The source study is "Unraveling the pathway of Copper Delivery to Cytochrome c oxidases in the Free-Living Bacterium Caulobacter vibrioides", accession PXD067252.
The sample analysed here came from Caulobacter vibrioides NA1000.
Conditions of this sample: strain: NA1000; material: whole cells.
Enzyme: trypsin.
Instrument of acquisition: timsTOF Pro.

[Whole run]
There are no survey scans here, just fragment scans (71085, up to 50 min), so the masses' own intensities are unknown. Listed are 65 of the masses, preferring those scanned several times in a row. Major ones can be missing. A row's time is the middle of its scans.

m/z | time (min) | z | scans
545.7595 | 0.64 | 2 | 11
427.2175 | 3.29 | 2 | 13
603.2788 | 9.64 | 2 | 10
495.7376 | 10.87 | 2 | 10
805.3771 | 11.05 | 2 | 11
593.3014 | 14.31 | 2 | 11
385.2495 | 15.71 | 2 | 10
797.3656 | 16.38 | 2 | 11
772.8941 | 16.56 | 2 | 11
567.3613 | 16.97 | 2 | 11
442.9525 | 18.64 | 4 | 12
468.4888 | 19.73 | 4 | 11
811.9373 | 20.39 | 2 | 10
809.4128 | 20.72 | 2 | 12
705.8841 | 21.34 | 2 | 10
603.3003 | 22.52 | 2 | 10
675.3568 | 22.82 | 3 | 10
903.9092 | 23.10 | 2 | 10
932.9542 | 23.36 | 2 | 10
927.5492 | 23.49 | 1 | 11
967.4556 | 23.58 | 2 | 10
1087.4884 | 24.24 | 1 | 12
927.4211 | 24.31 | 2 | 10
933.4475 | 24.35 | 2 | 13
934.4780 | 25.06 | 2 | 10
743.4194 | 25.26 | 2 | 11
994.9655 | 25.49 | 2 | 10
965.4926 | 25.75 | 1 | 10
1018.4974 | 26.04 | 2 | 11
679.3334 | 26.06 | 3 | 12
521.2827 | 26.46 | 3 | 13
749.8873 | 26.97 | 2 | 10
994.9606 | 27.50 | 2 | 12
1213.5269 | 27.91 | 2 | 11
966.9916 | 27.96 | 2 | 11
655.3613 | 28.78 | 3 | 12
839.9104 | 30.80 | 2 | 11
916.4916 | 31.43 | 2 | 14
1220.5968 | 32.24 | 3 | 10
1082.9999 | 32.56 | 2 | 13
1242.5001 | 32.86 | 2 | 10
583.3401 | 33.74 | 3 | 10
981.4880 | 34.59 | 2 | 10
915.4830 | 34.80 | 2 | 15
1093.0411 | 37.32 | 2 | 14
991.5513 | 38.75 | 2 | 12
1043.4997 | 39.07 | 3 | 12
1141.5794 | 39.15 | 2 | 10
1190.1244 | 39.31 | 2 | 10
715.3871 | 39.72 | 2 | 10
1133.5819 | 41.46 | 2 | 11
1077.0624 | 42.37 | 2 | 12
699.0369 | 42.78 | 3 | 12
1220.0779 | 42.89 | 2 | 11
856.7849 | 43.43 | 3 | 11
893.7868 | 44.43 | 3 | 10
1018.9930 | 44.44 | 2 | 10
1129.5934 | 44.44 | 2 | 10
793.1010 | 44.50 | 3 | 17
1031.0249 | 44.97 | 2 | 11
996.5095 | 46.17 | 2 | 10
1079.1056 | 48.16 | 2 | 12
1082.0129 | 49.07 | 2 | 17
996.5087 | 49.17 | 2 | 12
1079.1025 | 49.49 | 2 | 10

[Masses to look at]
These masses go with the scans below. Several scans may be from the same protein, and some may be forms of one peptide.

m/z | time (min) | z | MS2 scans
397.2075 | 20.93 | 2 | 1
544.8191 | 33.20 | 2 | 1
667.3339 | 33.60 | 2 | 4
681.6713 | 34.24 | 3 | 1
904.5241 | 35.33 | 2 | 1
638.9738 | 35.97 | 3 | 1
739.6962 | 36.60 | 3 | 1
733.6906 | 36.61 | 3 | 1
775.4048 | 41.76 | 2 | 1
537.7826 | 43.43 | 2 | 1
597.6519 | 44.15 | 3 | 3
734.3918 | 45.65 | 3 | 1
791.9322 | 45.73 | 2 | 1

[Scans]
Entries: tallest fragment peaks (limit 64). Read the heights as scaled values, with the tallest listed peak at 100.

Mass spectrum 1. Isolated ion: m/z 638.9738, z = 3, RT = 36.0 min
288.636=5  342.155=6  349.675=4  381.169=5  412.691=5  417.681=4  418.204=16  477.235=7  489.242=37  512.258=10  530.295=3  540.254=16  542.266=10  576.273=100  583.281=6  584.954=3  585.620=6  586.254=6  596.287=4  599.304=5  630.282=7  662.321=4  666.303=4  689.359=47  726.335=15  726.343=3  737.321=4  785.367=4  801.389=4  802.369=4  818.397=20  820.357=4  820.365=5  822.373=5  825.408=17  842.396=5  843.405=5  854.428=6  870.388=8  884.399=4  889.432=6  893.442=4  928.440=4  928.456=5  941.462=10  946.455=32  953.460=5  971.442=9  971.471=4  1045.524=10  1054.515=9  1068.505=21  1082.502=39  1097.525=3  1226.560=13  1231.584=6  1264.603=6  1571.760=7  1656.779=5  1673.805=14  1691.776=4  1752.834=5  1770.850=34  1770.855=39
Assignment: GSPTFGHWVGAELSAENR 0.99
Protein: dTDP-4-dehydrorhamnose 3,5-epimerase (CCNA_03748, A0A0H3CD10)
Peak labels:
288.636=5 [y5++]  342.155=6 [int(FGH)]  349.675=4 [unknown]  381.169=5 [int(GHW)]  412.691=5 [unknown]  417.681=4 [unknown]  418.204=16 [y3+]  477.235=7 [unknown]  489.242=37 [y4+]  512.258=10 [unknown]  530.295=3 [unknown]  540.254=16 [b11-H2O++]  542.266=10 [unknown]  576.273=100 [y5+]  583.281=6 [unknown]  584.954=3 [unknown]  585.620=6 [unknown]  586.254=6 [unknown]  596.287=4 [unknown]  599.304=5 [unknown]  630.282=7 [unknown]  662.321=4 [unknown]  666.303=4 [b7-H2O+]  689.359=47 [y6+]  726.335=15 [int(PTFGHW)]  726.343=3 [unknown]  737.321=4 [unknown]  785.367=4 [unknown]  801.389=4 [unknown]  802.369=4 [unknown]  818.397=20 [y7+]  820.357=4 [unknown]  820.365=5 [unknown]  822.373=5 [unknown]  825.408=17 [unknown]  842.396=5 [a8+]  843.405=5 [unknown]  854.428=6 [unknown]  870.388=8 [b8+]  884.399=4 [unknown]  889.432=6 [y8+]  893.442=4 [unknown]  928.440=4 [unknown]  928.456=5 [y9-H2O+]  941.462=10 [unknown]  946.455=32 [y9+]  953.460=5 [unknown]  971.442=9 [unknown]  971.471=4 [unknown]  1045.524=10 [y10+]  1054.515=9 [unknown]  1068.505=21 [unknown]  1082.502=39 [unknown]  1097.525=3 [b11+]  1226.560=13 [b12+]  1231.584=6 [y11+]  1264.603=6 [unknown]  1571.760=7 [unknown]  1656.779=5 [y15-NH3+]  1673.805=14 [y15+]  1691.776=4 [unknown]  1752.834=5 [y16-H2O+]  1770.850=34 [unknown]  1770.855=39 [y16+]

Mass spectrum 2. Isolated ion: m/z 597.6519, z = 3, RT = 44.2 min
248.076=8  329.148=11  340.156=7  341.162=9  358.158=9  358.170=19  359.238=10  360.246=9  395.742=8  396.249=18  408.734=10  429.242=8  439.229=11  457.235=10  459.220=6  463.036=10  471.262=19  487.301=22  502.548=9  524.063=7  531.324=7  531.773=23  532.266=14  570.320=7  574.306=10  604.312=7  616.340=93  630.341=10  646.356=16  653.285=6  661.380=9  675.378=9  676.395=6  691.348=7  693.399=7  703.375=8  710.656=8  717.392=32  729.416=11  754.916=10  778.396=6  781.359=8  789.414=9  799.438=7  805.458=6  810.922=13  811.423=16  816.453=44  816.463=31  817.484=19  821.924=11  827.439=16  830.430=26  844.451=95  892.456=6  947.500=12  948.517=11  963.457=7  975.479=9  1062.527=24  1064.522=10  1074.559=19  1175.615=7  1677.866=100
Assignment: IGDGKVFVMDLEQALR 0.99
Protein: Nitrogen regulatory protein P-II (glnC, A0A0H3C637)
Peak labels:
248.076=8 [unknown]  329.148=11 [unknown]  340.156=7 [unknown]  341.162=9 [unknown]  358.158=9 [int(DLE)]  358.170=19 [int(GDGK)]  359.238=10 [y3+]  360.246=9 [unknown]  395.742=8 [unknown]  396.249=18 [unknown]  408.734=10 [b8++]  429.242=8 [unknown]  439.229=11 [unknown]  457.235=10 [unknown]  459.220=6 [unknown]  463.036=10 [unknown]  471.262=19 [b5+]  487.301=22 [y4+]  502.548=9 [unknown]  524.063=7 [unknown]  531.324=7 [unknown]  531.773=23 [b10++]  532.266=14 [unknown]  570.320=7 [b6+]  574.306=10 [unknown]  604.312=7 [unknown]  616.340=93 [y5+]  630.341=10 [unknown]  646.356=16 [unknown]  653.285=6 [unknown]  661.380=9 [unknown]  675.378=9 [unknown]  676.395=6 [unknown]  691.348=7 [unknown]  693.399=7 [unknown]  703.375=8 [unknown]  710.656=8 [unknown]  717.392=32 [b7+]  729.416=11 [y6+]  754.916=10 [unknown]  778.396=6 [unknown]  781.359=8 [unknown]  789.414=9 [unknown]  799.438=7 [b8-NH3+]  805.458=6 [unknown]  810.922=13 [y14++]  811.423=16 [y14++ 13C]  816.453=44 [unknown]  816.463=31 [b8+]  817.484=19 [unknown]  821.924=11 [unknown]  827.439=16 [y7-NH3+]  830.430=26 [y15-H2O++]  844.451=95 [y7+]  892.456=6 [unknown]  947.500=12 [b9+]  948.517=11 [unknown]  963.457=7 [unknown]  975.479=9 [y8+]  1062.527=24 [b10+]  1064.522=10 [unknown]  1074.559=19 [y9+]  1175.615=7 [b11+]  1677.866=100 [y15+]

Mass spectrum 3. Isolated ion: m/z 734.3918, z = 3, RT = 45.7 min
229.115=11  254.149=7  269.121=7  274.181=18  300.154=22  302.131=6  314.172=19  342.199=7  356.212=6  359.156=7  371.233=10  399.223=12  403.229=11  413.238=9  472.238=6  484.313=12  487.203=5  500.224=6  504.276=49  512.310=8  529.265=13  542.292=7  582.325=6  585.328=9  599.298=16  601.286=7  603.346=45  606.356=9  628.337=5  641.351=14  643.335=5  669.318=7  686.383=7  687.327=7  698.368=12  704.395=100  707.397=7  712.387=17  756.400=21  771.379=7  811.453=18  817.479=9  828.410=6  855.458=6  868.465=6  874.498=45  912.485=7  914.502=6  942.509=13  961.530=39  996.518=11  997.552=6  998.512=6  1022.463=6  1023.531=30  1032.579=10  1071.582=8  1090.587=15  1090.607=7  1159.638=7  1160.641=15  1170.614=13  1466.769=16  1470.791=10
Assignment: LDAVLEAVTEAGASGLTVTEVR 0.99
Protein: Nitrogen regulatory protein P-II (glnC, A0A0H3C637)
Peak labels:
229.115=11 [b2+]  254.149=7 [unknown]  269.121=7 [unknown]  274.181=18 [unknown]  300.154=22 [b3+]  302.131=6 [unknown]  314.172=19 [int(LEA)]  342.199=7 [int(VLE)]  356.212=6 [unknown]  359.156=7 [int(TEAG)]  371.233=10 [unknown]  399.223=12 [b4+]  403.229=11 [y3+]  413.238=9 [int(AVLE)]  472.238=6 [unknown]  484.313=12 [a5+]  487.203=5 [unknown]  500.224=6 [unknown]  504.276=49 [y4+]  512.310=8 [b5+]  529.265=13 [unknown]  542.292=7 [unknown]  582.325=6 [unknown]  585.328=9 [y5-H2O+]  599.298=16 [unknown]  601.286=7 [unknown]  603.346=45 [y5+]  606.356=9 [unknown]  628.337=5 [unknown]  641.351=14 [b6+]  643.335=5 [unknown]  669.318=7 [unknown]  686.383=7 [y6-H2O+]  687.327=7 [unknown]  698.368=12 [unknown]  704.395=100 [y6+]  707.397=7 [unknown]  712.387=17 [b7+]  756.400=21 [unknown]  771.379=7 [unknown]  811.453=18 [b8+]  817.479=9 [y7+]  828.410=6 [unknown]  855.458=6 [unknown]  868.465=6 [unknown]  874.498=45 [y8+]  912.485=7 [unknown]  914.502=6 [unknown]  942.509=13 [y19-H2O++]  961.530=39 [y9+]  996.518=11 [unknown]  997.552=6 [unknown]  998.512=6 [unknown]  1022.463=6 [unknown]  1023.531=30 [b10-H2O+]  1032.579=10 [y10+]  1071.582=8 [y11-H2O+]  1090.587=15 [unknown]  1090.607=7 [unknown]  1159.638=7 [unknown]  1160.641=15 [y12+]  1170.614=13 [unknown]  1466.769=16 [unknown]  1470.791=10 [unknown]

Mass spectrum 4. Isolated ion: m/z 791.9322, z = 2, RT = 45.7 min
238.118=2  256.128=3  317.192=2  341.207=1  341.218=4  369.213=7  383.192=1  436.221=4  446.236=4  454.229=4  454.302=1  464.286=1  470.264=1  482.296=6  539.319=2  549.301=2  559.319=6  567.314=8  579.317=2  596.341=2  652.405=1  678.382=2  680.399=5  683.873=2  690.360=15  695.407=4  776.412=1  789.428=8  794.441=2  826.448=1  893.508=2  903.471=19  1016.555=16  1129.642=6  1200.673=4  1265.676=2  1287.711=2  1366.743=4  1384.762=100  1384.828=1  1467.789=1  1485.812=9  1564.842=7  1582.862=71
Assignment: PTPSALLNVMIEAAR 0.99
Protein: Inositol-1-monophosphatase (CCNA_03378, A0A0H3CD45)
Peak labels:
238.118=2 [int(PSA-H2O)]  256.128=3 [int(PSA)]  317.192=2 [y3+]  341.207=1 [unknown]  341.218=4 [int(LLN)]  369.213=7 [int(PSAL)]  383.192=1 [b4+]  436.221=4 [b5-H2O+]  446.236=4 [y4+]  454.229=4 [b5+]  454.302=1 [unknown]  464.286=1 [unknown]  470.264=1 [unknown]  482.296=6 [int(PSALL)]  539.319=2 [a6+]  549.301=2 [b6-H2O+]  559.319=6 [y5+]  567.314=8 [b6+]  579.317=2 [unknown]  596.341=2 [int(PSALLN)]  652.405=1 [a7+]  678.382=2 [unknown]  680.399=5 [b7+]  683.873=2 [y13-H2O++]  690.360=15 [y6+]  695.407=4 [unknown]  776.412=1 [unknown]  789.428=8 [y7+]  794.441=2 [b8+]  826.448=1 [unknown]  893.508=2 [b9+]  903.471=19 [y8+]  1016.555=16 [y9+]  1129.642=6 [y10+]  1200.673=4 [y11+]  1265.676=2 [unknown]  1287.711=2 [y12+]  1366.743=4 [y13-H2O+]  1384.762=100 [y13+]  1384.828=1 [unknown]  1467.789=1 [y14-H2O+]  1485.812=9 [y14+]  1564.842=7 [unknown]  1582.862=71 [p+]

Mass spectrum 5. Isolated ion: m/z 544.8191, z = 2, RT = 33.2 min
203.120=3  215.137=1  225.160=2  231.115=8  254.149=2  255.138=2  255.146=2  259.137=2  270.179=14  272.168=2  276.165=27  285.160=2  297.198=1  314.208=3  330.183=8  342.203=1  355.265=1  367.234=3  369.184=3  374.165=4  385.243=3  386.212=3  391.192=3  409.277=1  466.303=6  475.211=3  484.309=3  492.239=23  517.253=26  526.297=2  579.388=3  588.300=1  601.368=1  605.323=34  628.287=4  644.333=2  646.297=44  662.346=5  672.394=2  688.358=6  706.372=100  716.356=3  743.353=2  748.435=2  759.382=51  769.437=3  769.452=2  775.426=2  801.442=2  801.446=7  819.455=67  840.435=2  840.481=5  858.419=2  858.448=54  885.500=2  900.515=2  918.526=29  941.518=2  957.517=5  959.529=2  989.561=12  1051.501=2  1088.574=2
Assignment: VAVLTITDTR 0.99
Protein: Molybdenum cofactor biosynthesis protein B (moaB, A0A0H3C3L0)
Peak labels:
203.120=3 [unknown]  215.137=1 [int(LT)]  225.160=2 [unknown]  231.115=8 [unknown]  254.149=2 [unknown]  255.138=2 [unknown]  255.146=2 [unknown]  259.137=2 [y2-NH3+]  270.179=14 [b3+]  272.168=2 [unknown]  276.165=27 [y2+]  285.160=2 [unknown]  297.198=1 [unknown]  314.208=3 [int(VLT)]  330.183=8 [unknown]  342.203=1 [unknown]  355.265=1 [unknown]  367.234=3 [unknown]  369.184=3 [unknown]  374.165=4 [y3-NH3+]  385.243=3 [int(AVLT)]  386.212=3 [unknown]  391.192=3 [y3+]  409.277=1 [unknown]  466.303=6 [b5-H2O+]  475.211=3 [y4-NH3+]  484.309=3 [b5+]  492.239=23 [y4+]  517.253=26 [unknown]  526.297=2 [unknown]  579.388=3 [b6-H2O+]  588.300=1 [y5-NH3+]  601.368=1 [unknown]  605.323=34 [y5+]  628.287=4 [unknown]  644.333=2 [unknown]  646.297=44 [unknown]  662.346=5 [unknown]  672.394=2 [unknown]  688.358=6 [y6-H2O+]  706.372=100 [y6+]  716.356=3 [unknown]  743.353=2 [unknown]  748.435=2 [unknown]  759.382=51 [unknown]  769.437=3 [unknown]  769.452=2 [unknown]  775.426=2 [unknown]  801.442=2 [unknown]  801.446=7 [y7-H2O+]  819.455=67 [y7+]  840.435=2 [unknown]  840.481=5 [unknown]  858.419=2 [unknown]  858.448=54 [unknown]  885.500=2 [unknown]  900.515=2 [y8-H2O+]  918.526=29 [y8+]  941.518=2 [unknown]  957.517=5 [unknown]  959.529=2 [unknown]  989.561=12 [y9+]  1051.501=2 [unknown]  1088.574=2 [unknown]
Probably mixed in: MVVIEMNPR [z=2] - b2+ 231.115, b3+ 330.183, y3+ 386.212, y4+ 517.253, y5+ 646.297, y6+ 759.382, y7+ 858.448, y8+ 957.517

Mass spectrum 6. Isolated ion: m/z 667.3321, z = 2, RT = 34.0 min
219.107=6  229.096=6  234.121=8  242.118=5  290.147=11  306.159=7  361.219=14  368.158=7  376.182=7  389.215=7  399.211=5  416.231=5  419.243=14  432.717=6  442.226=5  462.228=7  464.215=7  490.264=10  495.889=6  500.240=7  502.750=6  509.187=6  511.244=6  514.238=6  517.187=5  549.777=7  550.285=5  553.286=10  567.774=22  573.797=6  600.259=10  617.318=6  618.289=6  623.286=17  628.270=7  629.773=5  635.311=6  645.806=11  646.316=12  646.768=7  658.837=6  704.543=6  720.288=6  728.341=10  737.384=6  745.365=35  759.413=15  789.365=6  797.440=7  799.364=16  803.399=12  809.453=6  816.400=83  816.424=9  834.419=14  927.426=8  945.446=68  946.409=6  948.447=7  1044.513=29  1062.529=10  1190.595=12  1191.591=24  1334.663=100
Assignment: AAFVEAQS[Dehydrated]ELMR 0.55; or AAFVEAQSE[Dehydrated]LMR 0.30; or something else 0.15
Too few site-determining ions to place the modification firmly.
Protein: Small ribosomal subunit protein bS20 (rpsT, B8GWW4)
Peak labels for the first candidate:
219.107=6 [unknown]  229.096=6 [unknown]  234.121=8 [unknown]  242.118=5 [unknown]  290.147=11 [b3+]  306.159=7 [y2+]  361.219=14 [unknown]  368.158=7 [unknown]  376.182=7 [unknown]  389.215=7 [b4+]  399.211=5 [unknown]  416.231=5 [unknown]  419.243=14 [y3+]  432.717=6 [unknown]  442.226=5 [unknown]  462.228=7 [unknown]  464.215=7 [y8-H2O++]  490.264=10 [unknown]  495.889=6 [unknown]  500.240=7 [unknown]  502.750=6 [unknown]  509.187=6 [unknown]  511.244=6 [unknown]  514.238=6 [unknown]  517.187=5 [unknown]  549.777=7 [unknown]  550.285=5 [unknown]  553.286=10 [unknown]  567.774=22 [unknown]  573.797=6 [unknown]  600.259=10 [unknown]  617.318=6 [unknown]  618.289=6 [unknown]  623.286=17 [unknown]  628.270=7 [unknown]  629.773=5 [unknown]  635.311=6 [unknown]  645.806=11 [unknown]  646.316=12 [unknown]  646.768=7 [unknown]  658.837=6 [unknown]  704.543=6 [unknown]  720.288=6 [unknown]  728.341=10 [y6-NH3+]  737.384=6 [unknown]  745.365=35 [y6+]  759.413=15 [unknown]  789.365=6 [unknown]  797.440=7 [unknown]  799.364=16 [unknown]  803.399=12 [unknown]  809.453=6 [unknown]  816.400=83 [y7+]  816.424=9 [unknown]  834.419=14 [unknown]  927.426=8 [y8-H2O+]  945.446=68 [y8+]  946.409=6 [unknown]  948.447=7 [unknown]  1044.513=29 [y9+]  1062.529=10 [unknown]  1190.595=12 [unknown]  1191.591=24 [y10+]  1334.663=100 [unknown]

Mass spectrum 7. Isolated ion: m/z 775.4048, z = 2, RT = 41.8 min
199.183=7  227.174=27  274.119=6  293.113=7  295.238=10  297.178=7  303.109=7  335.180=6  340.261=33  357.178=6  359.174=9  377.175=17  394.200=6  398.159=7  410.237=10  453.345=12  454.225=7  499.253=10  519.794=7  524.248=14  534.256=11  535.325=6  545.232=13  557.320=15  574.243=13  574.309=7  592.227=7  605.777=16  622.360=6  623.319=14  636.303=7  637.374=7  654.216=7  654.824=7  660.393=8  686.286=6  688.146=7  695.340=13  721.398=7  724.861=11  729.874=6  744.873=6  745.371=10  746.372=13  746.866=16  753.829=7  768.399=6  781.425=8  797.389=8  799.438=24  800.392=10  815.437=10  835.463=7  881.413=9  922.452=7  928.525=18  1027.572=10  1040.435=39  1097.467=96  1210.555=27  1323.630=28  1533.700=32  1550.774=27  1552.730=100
Assignment: LLLLGC[Carbamidomethyl]EQVFSDR 0.99
Protein: DNA integration/recombination/inversion protein (CCNA_03481, A0A0H3CF19)
Peak labels:
199.183=7 [a2+]  227.174=27 [b2+]  274.119=6 [unknown]  293.113=7 [unknown]  295.238=10 [unknown]  297.178=7 [unknown]  303.109=7 [unknown]  335.180=6 [unknown]  340.261=33 [b3+]  357.178=6 [int(EQV)]  359.174=9 [y3-H2O+]  377.175=17 [y3+]  394.200=6 [unknown]  398.159=7 [unknown]  410.237=10 [unknown]  453.345=12 [b4+]  454.225=7 [unknown]  499.253=10 [unknown]  519.794=7 [unknown]  524.248=14 [y4+]  534.256=11 [unknown]  535.325=6 [unknown]  545.232=13 [unknown]  557.320=15 [unknown]  574.243=13 [unknown]  574.309=7 [unknown]  592.227=7 [unknown]  605.777=16 [y10++]  622.360=6 [unknown]  623.319=14 [y5+]  636.303=7 [unknown]  637.374=7 [unknown]  654.216=7 [unknown]  654.824=7 [unknown]  660.393=8 [unknown]  686.286=6 [unknown]  688.146=7 [unknown]  695.340=13 [unknown]  721.398=7 [unknown]  724.861=11 [unknown]  729.874=6 [unknown]  744.873=6 [unknown]  745.371=10 [unknown]  746.372=13 [unknown]  746.866=16 [unknown]  753.829=7 [unknown]  768.399=6 [unknown]  781.425=8 [b7-H2O+]  797.389=8 [unknown]  799.438=24 [b7+]  800.392=10 [unknown]  815.437=10 [unknown]  835.463=7 [unknown]  881.413=9 [unknown]  922.452=7 [unknown]  928.525=18 [unknown]  1027.572=10 [unknown]  1040.435=39 [y8+]  1097.467=96 [y9+]  1210.555=27 [y10+]  1323.630=28 [y11+]  1533.700=32 [unknown]  1550.774=27 [unknown]  1552.730=100 [unknown]

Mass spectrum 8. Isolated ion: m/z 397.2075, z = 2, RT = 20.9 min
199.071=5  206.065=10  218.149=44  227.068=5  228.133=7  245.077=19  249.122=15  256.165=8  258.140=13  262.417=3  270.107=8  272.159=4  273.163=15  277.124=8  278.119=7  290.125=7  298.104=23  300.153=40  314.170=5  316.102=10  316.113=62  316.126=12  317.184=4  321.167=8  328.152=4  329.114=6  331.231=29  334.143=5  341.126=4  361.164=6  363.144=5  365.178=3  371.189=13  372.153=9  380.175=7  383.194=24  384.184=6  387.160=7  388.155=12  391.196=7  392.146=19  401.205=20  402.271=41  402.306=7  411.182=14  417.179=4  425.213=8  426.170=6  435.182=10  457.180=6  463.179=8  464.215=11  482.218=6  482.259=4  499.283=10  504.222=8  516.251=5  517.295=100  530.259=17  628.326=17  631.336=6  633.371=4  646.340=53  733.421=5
Assignment: FEDAIAK 0.99
Protein: Small ribosomal subunit protein bS20 (rpsT, B8GWW4)
Peak labels:
199.071=5 [unknown]  206.065=10 [unknown]  218.149=44 [y2+]  227.068=5 [unknown]  228.133=7 [unknown]  245.077=19 [unknown]  249.122=15 [a2+]  256.165=8 [int(AIA)]  258.140=13 [unknown]  262.417=3 [unknown]  270.107=8 [unknown]  272.159=4 [unknown]  273.163=15 [unknown]  277.124=8 [unknown]  278.119=7 [unknown]  290.125=7 [unknown]  298.104=23 [int(EDA-H2O)]  300.153=40 [int(DAI)]  314.170=5 [unknown]  316.102=10 [unknown]  316.113=62 [int(EDA)]  316.126=12 [unknown]  317.184=4 [unknown]  321.167=8 [unknown]  328.152=4 [unknown]  329.114=6 [unknown]  331.231=29 [y3+]  334.143=5 [unknown]  341.126=4 [unknown]  361.164=6 [unknown]  363.144=5 [unknown]  365.178=3 [unknown]  371.189=13 [int(DAIA)]  372.153=9 [unknown]  380.175=7 [unknown]  383.194=24 [unknown]  384.184=6 [unknown]  387.160=7 [unknown]  388.155=12 [unknown]  391.196=7 [unknown]  392.146=19 [b3+]  401.205=20 [unknown]  402.271=41 [y4+]  402.306=7 [unknown]  411.182=14 [unknown]  417.179=4 [unknown]  425.213=8 [unknown]  426.170=6 [unknown]  435.182=10 [unknown]  457.180=6 [unknown]  463.179=8 [b4+]  464.215=11 [unknown]  482.218=6 [unknown]  482.259=4 [unknown]  499.283=10 [y5-H2O+]  504.222=8 [unknown]  516.251=5 [unknown]  517.295=100 [y5+]  530.259=17 [unknown]  628.326=17 [y6-H2O+]  631.336=6 [unknown]  633.371=4 [unknown]  646.340=53 [y6+]  733.421=5 [unknown]

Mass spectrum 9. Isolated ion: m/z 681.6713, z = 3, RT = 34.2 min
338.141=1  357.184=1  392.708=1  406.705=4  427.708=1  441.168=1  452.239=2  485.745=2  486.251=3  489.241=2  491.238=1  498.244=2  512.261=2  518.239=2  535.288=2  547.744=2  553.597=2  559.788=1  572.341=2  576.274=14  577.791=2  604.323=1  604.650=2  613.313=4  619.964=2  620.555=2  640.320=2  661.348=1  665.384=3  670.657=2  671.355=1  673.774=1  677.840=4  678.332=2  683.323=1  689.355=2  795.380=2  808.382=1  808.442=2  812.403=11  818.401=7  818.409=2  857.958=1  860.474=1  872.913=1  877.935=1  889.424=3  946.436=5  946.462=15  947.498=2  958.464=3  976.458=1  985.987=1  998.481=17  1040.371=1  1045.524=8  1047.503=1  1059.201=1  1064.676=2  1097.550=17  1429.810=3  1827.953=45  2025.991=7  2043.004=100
Compared with scan 1, the neutral mass is about 128.09 Da heavier. Recurring here: that scan's y4+, y5+, y6+, y7+, y8+, y9+ and y10+. Moved by the same mass: that scan's b8+ to 998.481 (b9+ here).
Assignment: KGSPTFGHWVGAELSAENR 0.99
Protein: dTDP-4-dehydrorhamnose 3,5-epimerase (CCNA_03748, A0A0H3CD10)
Peak labels:
338.141=1 [unknown]  357.184=1 [unknown]  392.708=1 [unknown]  406.705=4 [b8++]  427.708=1 [unknown]  441.168=1 [unknown]  452.239=2 [unknown]  485.745=2 [unknown]  486.251=3 [unknown]  489.241=2 [y4+]  491.238=1 [b9-NH3++]  498.244=2 [unknown]  512.261=2 [unknown]  518.239=2 [unknown]  535.288=2 [unknown]  547.744=2 [unknown]  553.597=2 [unknown]  559.788=1 [unknown]  572.341=2 [unknown]  576.274=14 [y5+]  577.791=2 [b11++]  604.323=1 [unknown]  604.650=2 [unknown]  613.313=4 [b12++]  619.964=2 [y17+++]  620.555=2 [unknown]  640.320=2 [unknown]  661.348=1 [unknown]  665.384=3 [unknown]  670.657=2 [unknown]  671.355=1 [y6-H2O+]  673.774=1 [unknown]  677.840=4 [b13++]  678.332=2 [unknown]  683.323=1 [unknown]  689.355=2 [y6+]  795.380=2 [b8-NH3+]  808.382=1 [unknown]  808.442=2 [unknown]  812.403=11 [b8+]  818.401=7 [y7+]  818.409=2 [unknown]  857.958=1 [unknown]  860.474=1 [unknown]  872.913=1 [unknown]  877.935=1 [b17++]  889.424=3 [y8+]  946.436=5 [unknown]  946.462=15 [y9+]  947.498=2 [unknown]  958.464=3 [unknown]  976.458=1 [unknown]  985.987=1 [unknown]  998.481=17 [b9+]  1040.371=1 [unknown]  1045.524=8 [y10+]  1047.503=1 [unknown]  1059.201=1 [unknown]  1064.676=2 [unknown]  1097.550=17 [b10+]  1429.810=3 [unknown]  1827.953=45 [unknown]  2025.991=7 [unknown]  2043.004=100 [p+]

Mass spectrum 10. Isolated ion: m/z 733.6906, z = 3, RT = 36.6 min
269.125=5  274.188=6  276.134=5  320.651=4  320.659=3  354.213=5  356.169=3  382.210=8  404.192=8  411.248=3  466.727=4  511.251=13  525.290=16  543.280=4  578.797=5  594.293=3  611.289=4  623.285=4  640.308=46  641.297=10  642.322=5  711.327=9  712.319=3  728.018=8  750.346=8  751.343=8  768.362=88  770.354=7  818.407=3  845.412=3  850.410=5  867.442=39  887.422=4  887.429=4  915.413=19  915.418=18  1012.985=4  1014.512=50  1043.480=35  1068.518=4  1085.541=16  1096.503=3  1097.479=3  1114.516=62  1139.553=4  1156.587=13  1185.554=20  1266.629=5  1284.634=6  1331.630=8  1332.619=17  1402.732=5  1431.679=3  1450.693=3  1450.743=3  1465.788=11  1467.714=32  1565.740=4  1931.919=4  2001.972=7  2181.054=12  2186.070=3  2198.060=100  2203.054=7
Assignment: QSALEE[Dehydrated]AGFQAAFVQDNHVR 0.30; or QS[Dehydrated]ALEEAGFQAAFVQDNHVR 0.30; or QSALE[Dehydrated]EAGFQAAFVQDNHVR 0.25; or something else 0.15
Too few site-determining ions to place the modification firmly.
Protein: dTDP-4-dehydrorhamnose 3,5-epimerase (CCNA_03748, A0A0H3CD10)
Peak labels for the first candidate:
269.125=5 [b3-H2O+]  274.188=6 [y2+]  276.134=5 [int(FQ)]  320.651=4 [unknown]  320.659=3 [y5++]  354.213=5 [unknown]  356.169=3 [unknown]  382.210=8 [b4-H2O+]  404.192=8 [int(AGFQ)]  411.248=3 [y3+]  466.727=4 [unknown]  511.251=13 [b5-H2O+]  525.290=16 [y4+]  543.280=4 [y9++]  578.797=5 [y10++]  594.293=3 [unknown]  611.289=4 [unknown]  623.285=4 [y5-NH3+]  640.308=46 [y5+]  641.297=10 [unknown]  642.322=5 [unknown]  711.327=9 [b7+]  712.319=3 [unknown]  728.018=8 [p-NH3+++]  750.346=8 [b8-H2O+]  751.343=8 [y6-NH3+]  768.362=88 [b8+]  770.354=7 [unknown]  818.407=3 [unknown]  845.412=3 [unknown]  850.410=5 [y7-NH3+]  867.442=39 [y7+]  887.422=4 [unknown]  887.429=4 [a9+]  915.413=19 [unknown]  915.418=18 [b9+]  1012.985=4 [b19++]  1014.512=50 [y8+]  1043.480=35 [b10+]  1068.518=4 [y9-NH3+]  1085.541=16 [y9+]  1096.503=3 [b11-H2O+]  1097.479=3 [b11-NH3+]  1114.516=62 [b11+]  1139.553=4 [y10-NH3+]  1156.587=13 [y10+]  1185.554=20 [b12+]  1266.629=5 [y11-H2O+]  1284.634=6 [y11+]  1331.630=8 [unknown]  1332.619=17 [b13+]  1402.732=5 [unknown]  1431.679=3 [b14+]  1450.693=3 [unknown]  1450.743=3 [unknown]  1465.788=11 [unknown]  1467.714=32 [unknown]  1565.740=4 [unknown]  1931.919=4 [unknown]  2001.972=7 [unknown]  2181.054=12 [unknown]  2186.070=3 [unknown]  2198.060=100 [unknown]  2203.054=7 [unknown]

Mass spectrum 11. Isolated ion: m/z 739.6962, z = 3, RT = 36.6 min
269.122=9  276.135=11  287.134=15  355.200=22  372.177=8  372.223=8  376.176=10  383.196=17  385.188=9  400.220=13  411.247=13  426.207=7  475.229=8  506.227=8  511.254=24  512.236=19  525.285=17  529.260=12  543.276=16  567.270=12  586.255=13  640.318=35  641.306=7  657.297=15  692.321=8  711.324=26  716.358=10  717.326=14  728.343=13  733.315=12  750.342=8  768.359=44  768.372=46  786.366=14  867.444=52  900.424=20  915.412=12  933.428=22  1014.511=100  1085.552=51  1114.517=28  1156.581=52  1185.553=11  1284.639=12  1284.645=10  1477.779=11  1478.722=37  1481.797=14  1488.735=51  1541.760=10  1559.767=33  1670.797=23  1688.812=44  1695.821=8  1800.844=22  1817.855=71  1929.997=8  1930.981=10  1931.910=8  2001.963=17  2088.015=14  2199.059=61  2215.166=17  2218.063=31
Assignment: QSALEEAGFQAAFVQDNHVR 0.99
Protein: dTDP-4-dehydrorhamnose 3,5-epimerase (CCNA_03748, A0A0H3CD10)
Peak labels:
269.122=9 [b3-H2O+]  276.135=11 [int(FQ)]  287.134=15 [b3+]  355.200=22 [unknown]  372.177=8 [int(LEE)]  372.223=8 [a4+]  376.176=10 [y6-NH3++]  383.196=17 [b4-NH3+]  385.188=9 [unknown]  400.220=13 [b4+]  411.247=13 [y3+]  426.207=7 [unknown]  475.229=8 [unknown]  506.227=8 [unknown]  511.254=24 [b5-H2O+]  512.236=19 [b5-NH3+]  525.285=17 [y4+]  529.260=12 [b5+]  543.276=16 [y9++]  567.270=12 [unknown]  586.255=13 [unknown]  640.318=35 [y5+]  641.306=7 [unknown]  657.297=15 [unknown]  692.321=8 [unknown]  711.324=26 [b7-H2O+]  716.358=10 [y12++]  717.326=14 [unknown]  728.343=13 [unknown]  733.315=12 [unknown]  750.342=8 [unknown]  768.359=44 [b8-H2O+]  768.372=46 [y6+]  786.366=14 [b8+]  867.444=52 [y7+]  900.424=20 [y16-H2O++]  915.412=12 [b9-H2O+]  933.428=22 [b9+]  1014.511=100 [y8+]  1085.552=51 [y9+]  1114.517=28 [b11-H2O+]  1156.581=52 [y10+]  1185.553=11 [b12-H2O+]  1284.639=12 [unknown]  1284.645=10 [y11+]  1477.779=11 [unknown]  1478.722=37 [unknown]  1481.797=14 [unknown]  1488.735=51 [y13+]  1541.760=10 [y14-H2O+]  1559.767=33 [y14+]  1670.797=23 [y15-H2O+]  1688.812=44 [y15+]  1695.821=8 [unknown]  1800.844=22 [y16-NH3+]  1817.855=71 [y16+]  1929.997=8 [unknown]  1930.981=10 [unknown]  1931.910=8 [unknown]  2001.963=17 [y18+]  2088.015=14 [unknown]  2199.059=61 [unknown]  2215.166=17 [unknown]  2218.063=31 [unknown]

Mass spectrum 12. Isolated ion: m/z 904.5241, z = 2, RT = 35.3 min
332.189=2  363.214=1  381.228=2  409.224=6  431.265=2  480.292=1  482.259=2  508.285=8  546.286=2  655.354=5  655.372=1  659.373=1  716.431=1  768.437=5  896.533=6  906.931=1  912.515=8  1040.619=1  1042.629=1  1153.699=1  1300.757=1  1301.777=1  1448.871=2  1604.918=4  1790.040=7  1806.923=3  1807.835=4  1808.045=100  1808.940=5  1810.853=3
Assignment: ATVHVFLKPGVLDVQGK 0.99
Protein: Phosphoribosylformylglycinamidine synthase subunit PurS (purS, A0A0H3CCH0)
Peak labels:
332.189=2 [y3+]  363.214=1 [unknown]  381.228=2 [unknown]  409.224=6 [b4+]  431.265=2 [y4+]  480.292=1 [a5+]  482.259=2 [int(PGVLD)]  508.285=8 [b5+]  546.286=2 [y5+]  655.354=5 [b6+]  655.372=1 [unknown]  659.373=1 [y6+]  716.431=1 [unknown]  768.437=5 [b7+]  896.533=6 [b8+]  906.931=1 [unknown]  912.515=8 [y9+]  1040.619=1 [y10+]  1042.629=1 [unknown]  1153.699=1 [y11+]  1300.757=1 [y12+]  1301.777=1 [unknown]  1448.871=2 [unknown]  1604.918=4 [b15+]  1790.040=7 [unknown]  1806.923=3 [unknown]  1807.835=4 [unknown]  1808.045=100 [p+]  1808.940=5 [unknown]  1810.853=3 [unknown]

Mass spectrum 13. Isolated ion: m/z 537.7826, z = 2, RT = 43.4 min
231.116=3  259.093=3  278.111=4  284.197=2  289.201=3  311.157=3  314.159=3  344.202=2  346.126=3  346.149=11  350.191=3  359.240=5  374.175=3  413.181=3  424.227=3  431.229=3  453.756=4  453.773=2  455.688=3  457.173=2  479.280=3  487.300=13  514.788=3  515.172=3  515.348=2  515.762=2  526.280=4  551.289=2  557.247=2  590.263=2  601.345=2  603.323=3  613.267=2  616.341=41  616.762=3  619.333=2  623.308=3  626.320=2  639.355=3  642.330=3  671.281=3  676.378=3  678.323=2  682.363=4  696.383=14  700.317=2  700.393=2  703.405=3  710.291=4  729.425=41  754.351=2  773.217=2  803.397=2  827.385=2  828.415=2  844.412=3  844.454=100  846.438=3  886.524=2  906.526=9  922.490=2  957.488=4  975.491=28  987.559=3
Against scan 2, this peptide measures about 716.38 Da lighter. Recurring here: scan 2's y3+, y4+, y5+, y6+, y7+ and y8+. Shifted by that mass: that scan's b9+ to 231.116 (b2+ here).
Assignment: VMDLEQALR 0.99
Protein: Nitrogen regulatory protein P-II (glnC, A0A0H3C637)
Peak labels:
231.116=3 [b2+]  259.093=3 [unknown]  278.111=4 [unknown]  284.197=2 [unknown]  289.201=3 [unknown]  311.157=3 [unknown]  314.159=3 [unknown]  344.202=2 [unknown]  346.126=3 [unknown]  346.149=11 [unknown]  350.191=3 [unknown]  359.240=5 [y3+]  374.175=3 [unknown]  413.181=3 [unknown]  424.227=3 [unknown]  431.229=3 [unknown]  453.756=4 [unknown]  453.773=2 [unknown]  455.688=3 [unknown]  457.173=2 [unknown]  479.280=3 [unknown]  487.300=13 [y4+]  514.788=3 [unknown]  515.172=3 [unknown]  515.348=2 [unknown]  515.762=2 [unknown]  526.280=4 [unknown]  551.289=2 [unknown]  557.247=2 [unknown]  590.263=2 [unknown]  601.345=2 [unknown]  603.323=3 [unknown]  613.267=2 [unknown]  616.341=41 [y5+]  616.762=3 [unknown]  619.333=2 [unknown]  623.308=3 [unknown]  626.320=2 [unknown]  639.355=3 [unknown]  642.330=3 [unknown]  671.281=3 [unknown]  676.378=3 [unknown]  678.323=2 [unknown]  682.363=4 [unknown]  696.383=14 [unknown]  700.317=2 [unknown]  700.393=2 [unknown]  703.405=3 [unknown]  710.291=4 [unknown]  729.425=41 [y6+]  754.351=2 [unknown]  773.217=2 [unknown]  803.397=2 [unknown]  827.385=2 [unknown]  828.415=2 [unknown]  844.412=3 [unknown]  844.454=100 [y7+]  846.438=3 [unknown]  886.524=2 [unknown]  906.526=9 [unknown]  922.490=2 [unknown]  957.488=4 [y8-H2O+]  975.491=28 [y8+]  987.559=3 [unknown]

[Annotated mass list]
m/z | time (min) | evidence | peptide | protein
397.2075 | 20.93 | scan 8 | FEDAIAK | rpsT
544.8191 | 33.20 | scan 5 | VAVLTITDTR | moaB
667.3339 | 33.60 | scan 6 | AAFVEAQS[Dehydrated]ELMR (site uncertain) | rpsT
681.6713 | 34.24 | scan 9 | KGSPTFGHWVGAELSAENR | dTDP-4-dehydrorhamnose 3,5-epimerase (A0A0H3CD10)
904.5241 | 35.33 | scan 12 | ATVHVFLKPGVLDVQGK | purS
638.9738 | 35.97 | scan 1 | GSPTFGHWVGAELSAENR | dTDP-4-dehydrorhamnose 3,5-epimerase (A0A0H3CD10)
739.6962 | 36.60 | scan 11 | QSALEEAGFQAAFVQDNHVR | dTDP-4-dehydrorhamnose 3,5-epimerase (A0A0H3CD10)
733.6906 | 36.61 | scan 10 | QSALEE[Dehydrated]AGFQAAFVQDNHVR (site uncertain) | dTDP-4-dehydrorhamnose 3,5-epimerase (A0A0H3CD10)
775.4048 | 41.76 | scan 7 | LLLLGC[Carbamidomethyl]EQVFSDR | DNA integration/recombination/inversion protein (A0A0H3CF19)
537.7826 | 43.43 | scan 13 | VMDLEQALR | glnC
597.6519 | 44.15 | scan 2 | IGDGKVFVMDLEQALR | glnC
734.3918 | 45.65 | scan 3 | LDAVLEAVTEAGASGLTVTEVR | glnC
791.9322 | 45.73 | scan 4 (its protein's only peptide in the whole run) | PTPSALLNVMIEAAR | Inositol-1-monophosphatase (A0A0H3CD45) (rests on one peptide)

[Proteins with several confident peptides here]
- Scans 1, 9, 10 and 11: 3 peptides of dTDP-4-dehydrorhamnose 3,5-epimerase (CCNA_03748, A0A0H3CD10). These scans cover residues 32-51 and 90-108 of its 185 residues.
- Scans 2, 3 and 13: 3 peptides of Nitrogen regulatory protein P-II (glnC, A0A0H3C637). These scans cover residues 13-34 and 86-101 of its 114 residues.
- Scans 6 and 8: 2 peptides of Small ribosomal subunit protein bS20 (rpsT, B8GWW4). These scans cover residues 35-41 and 49-60 of its 91 residues.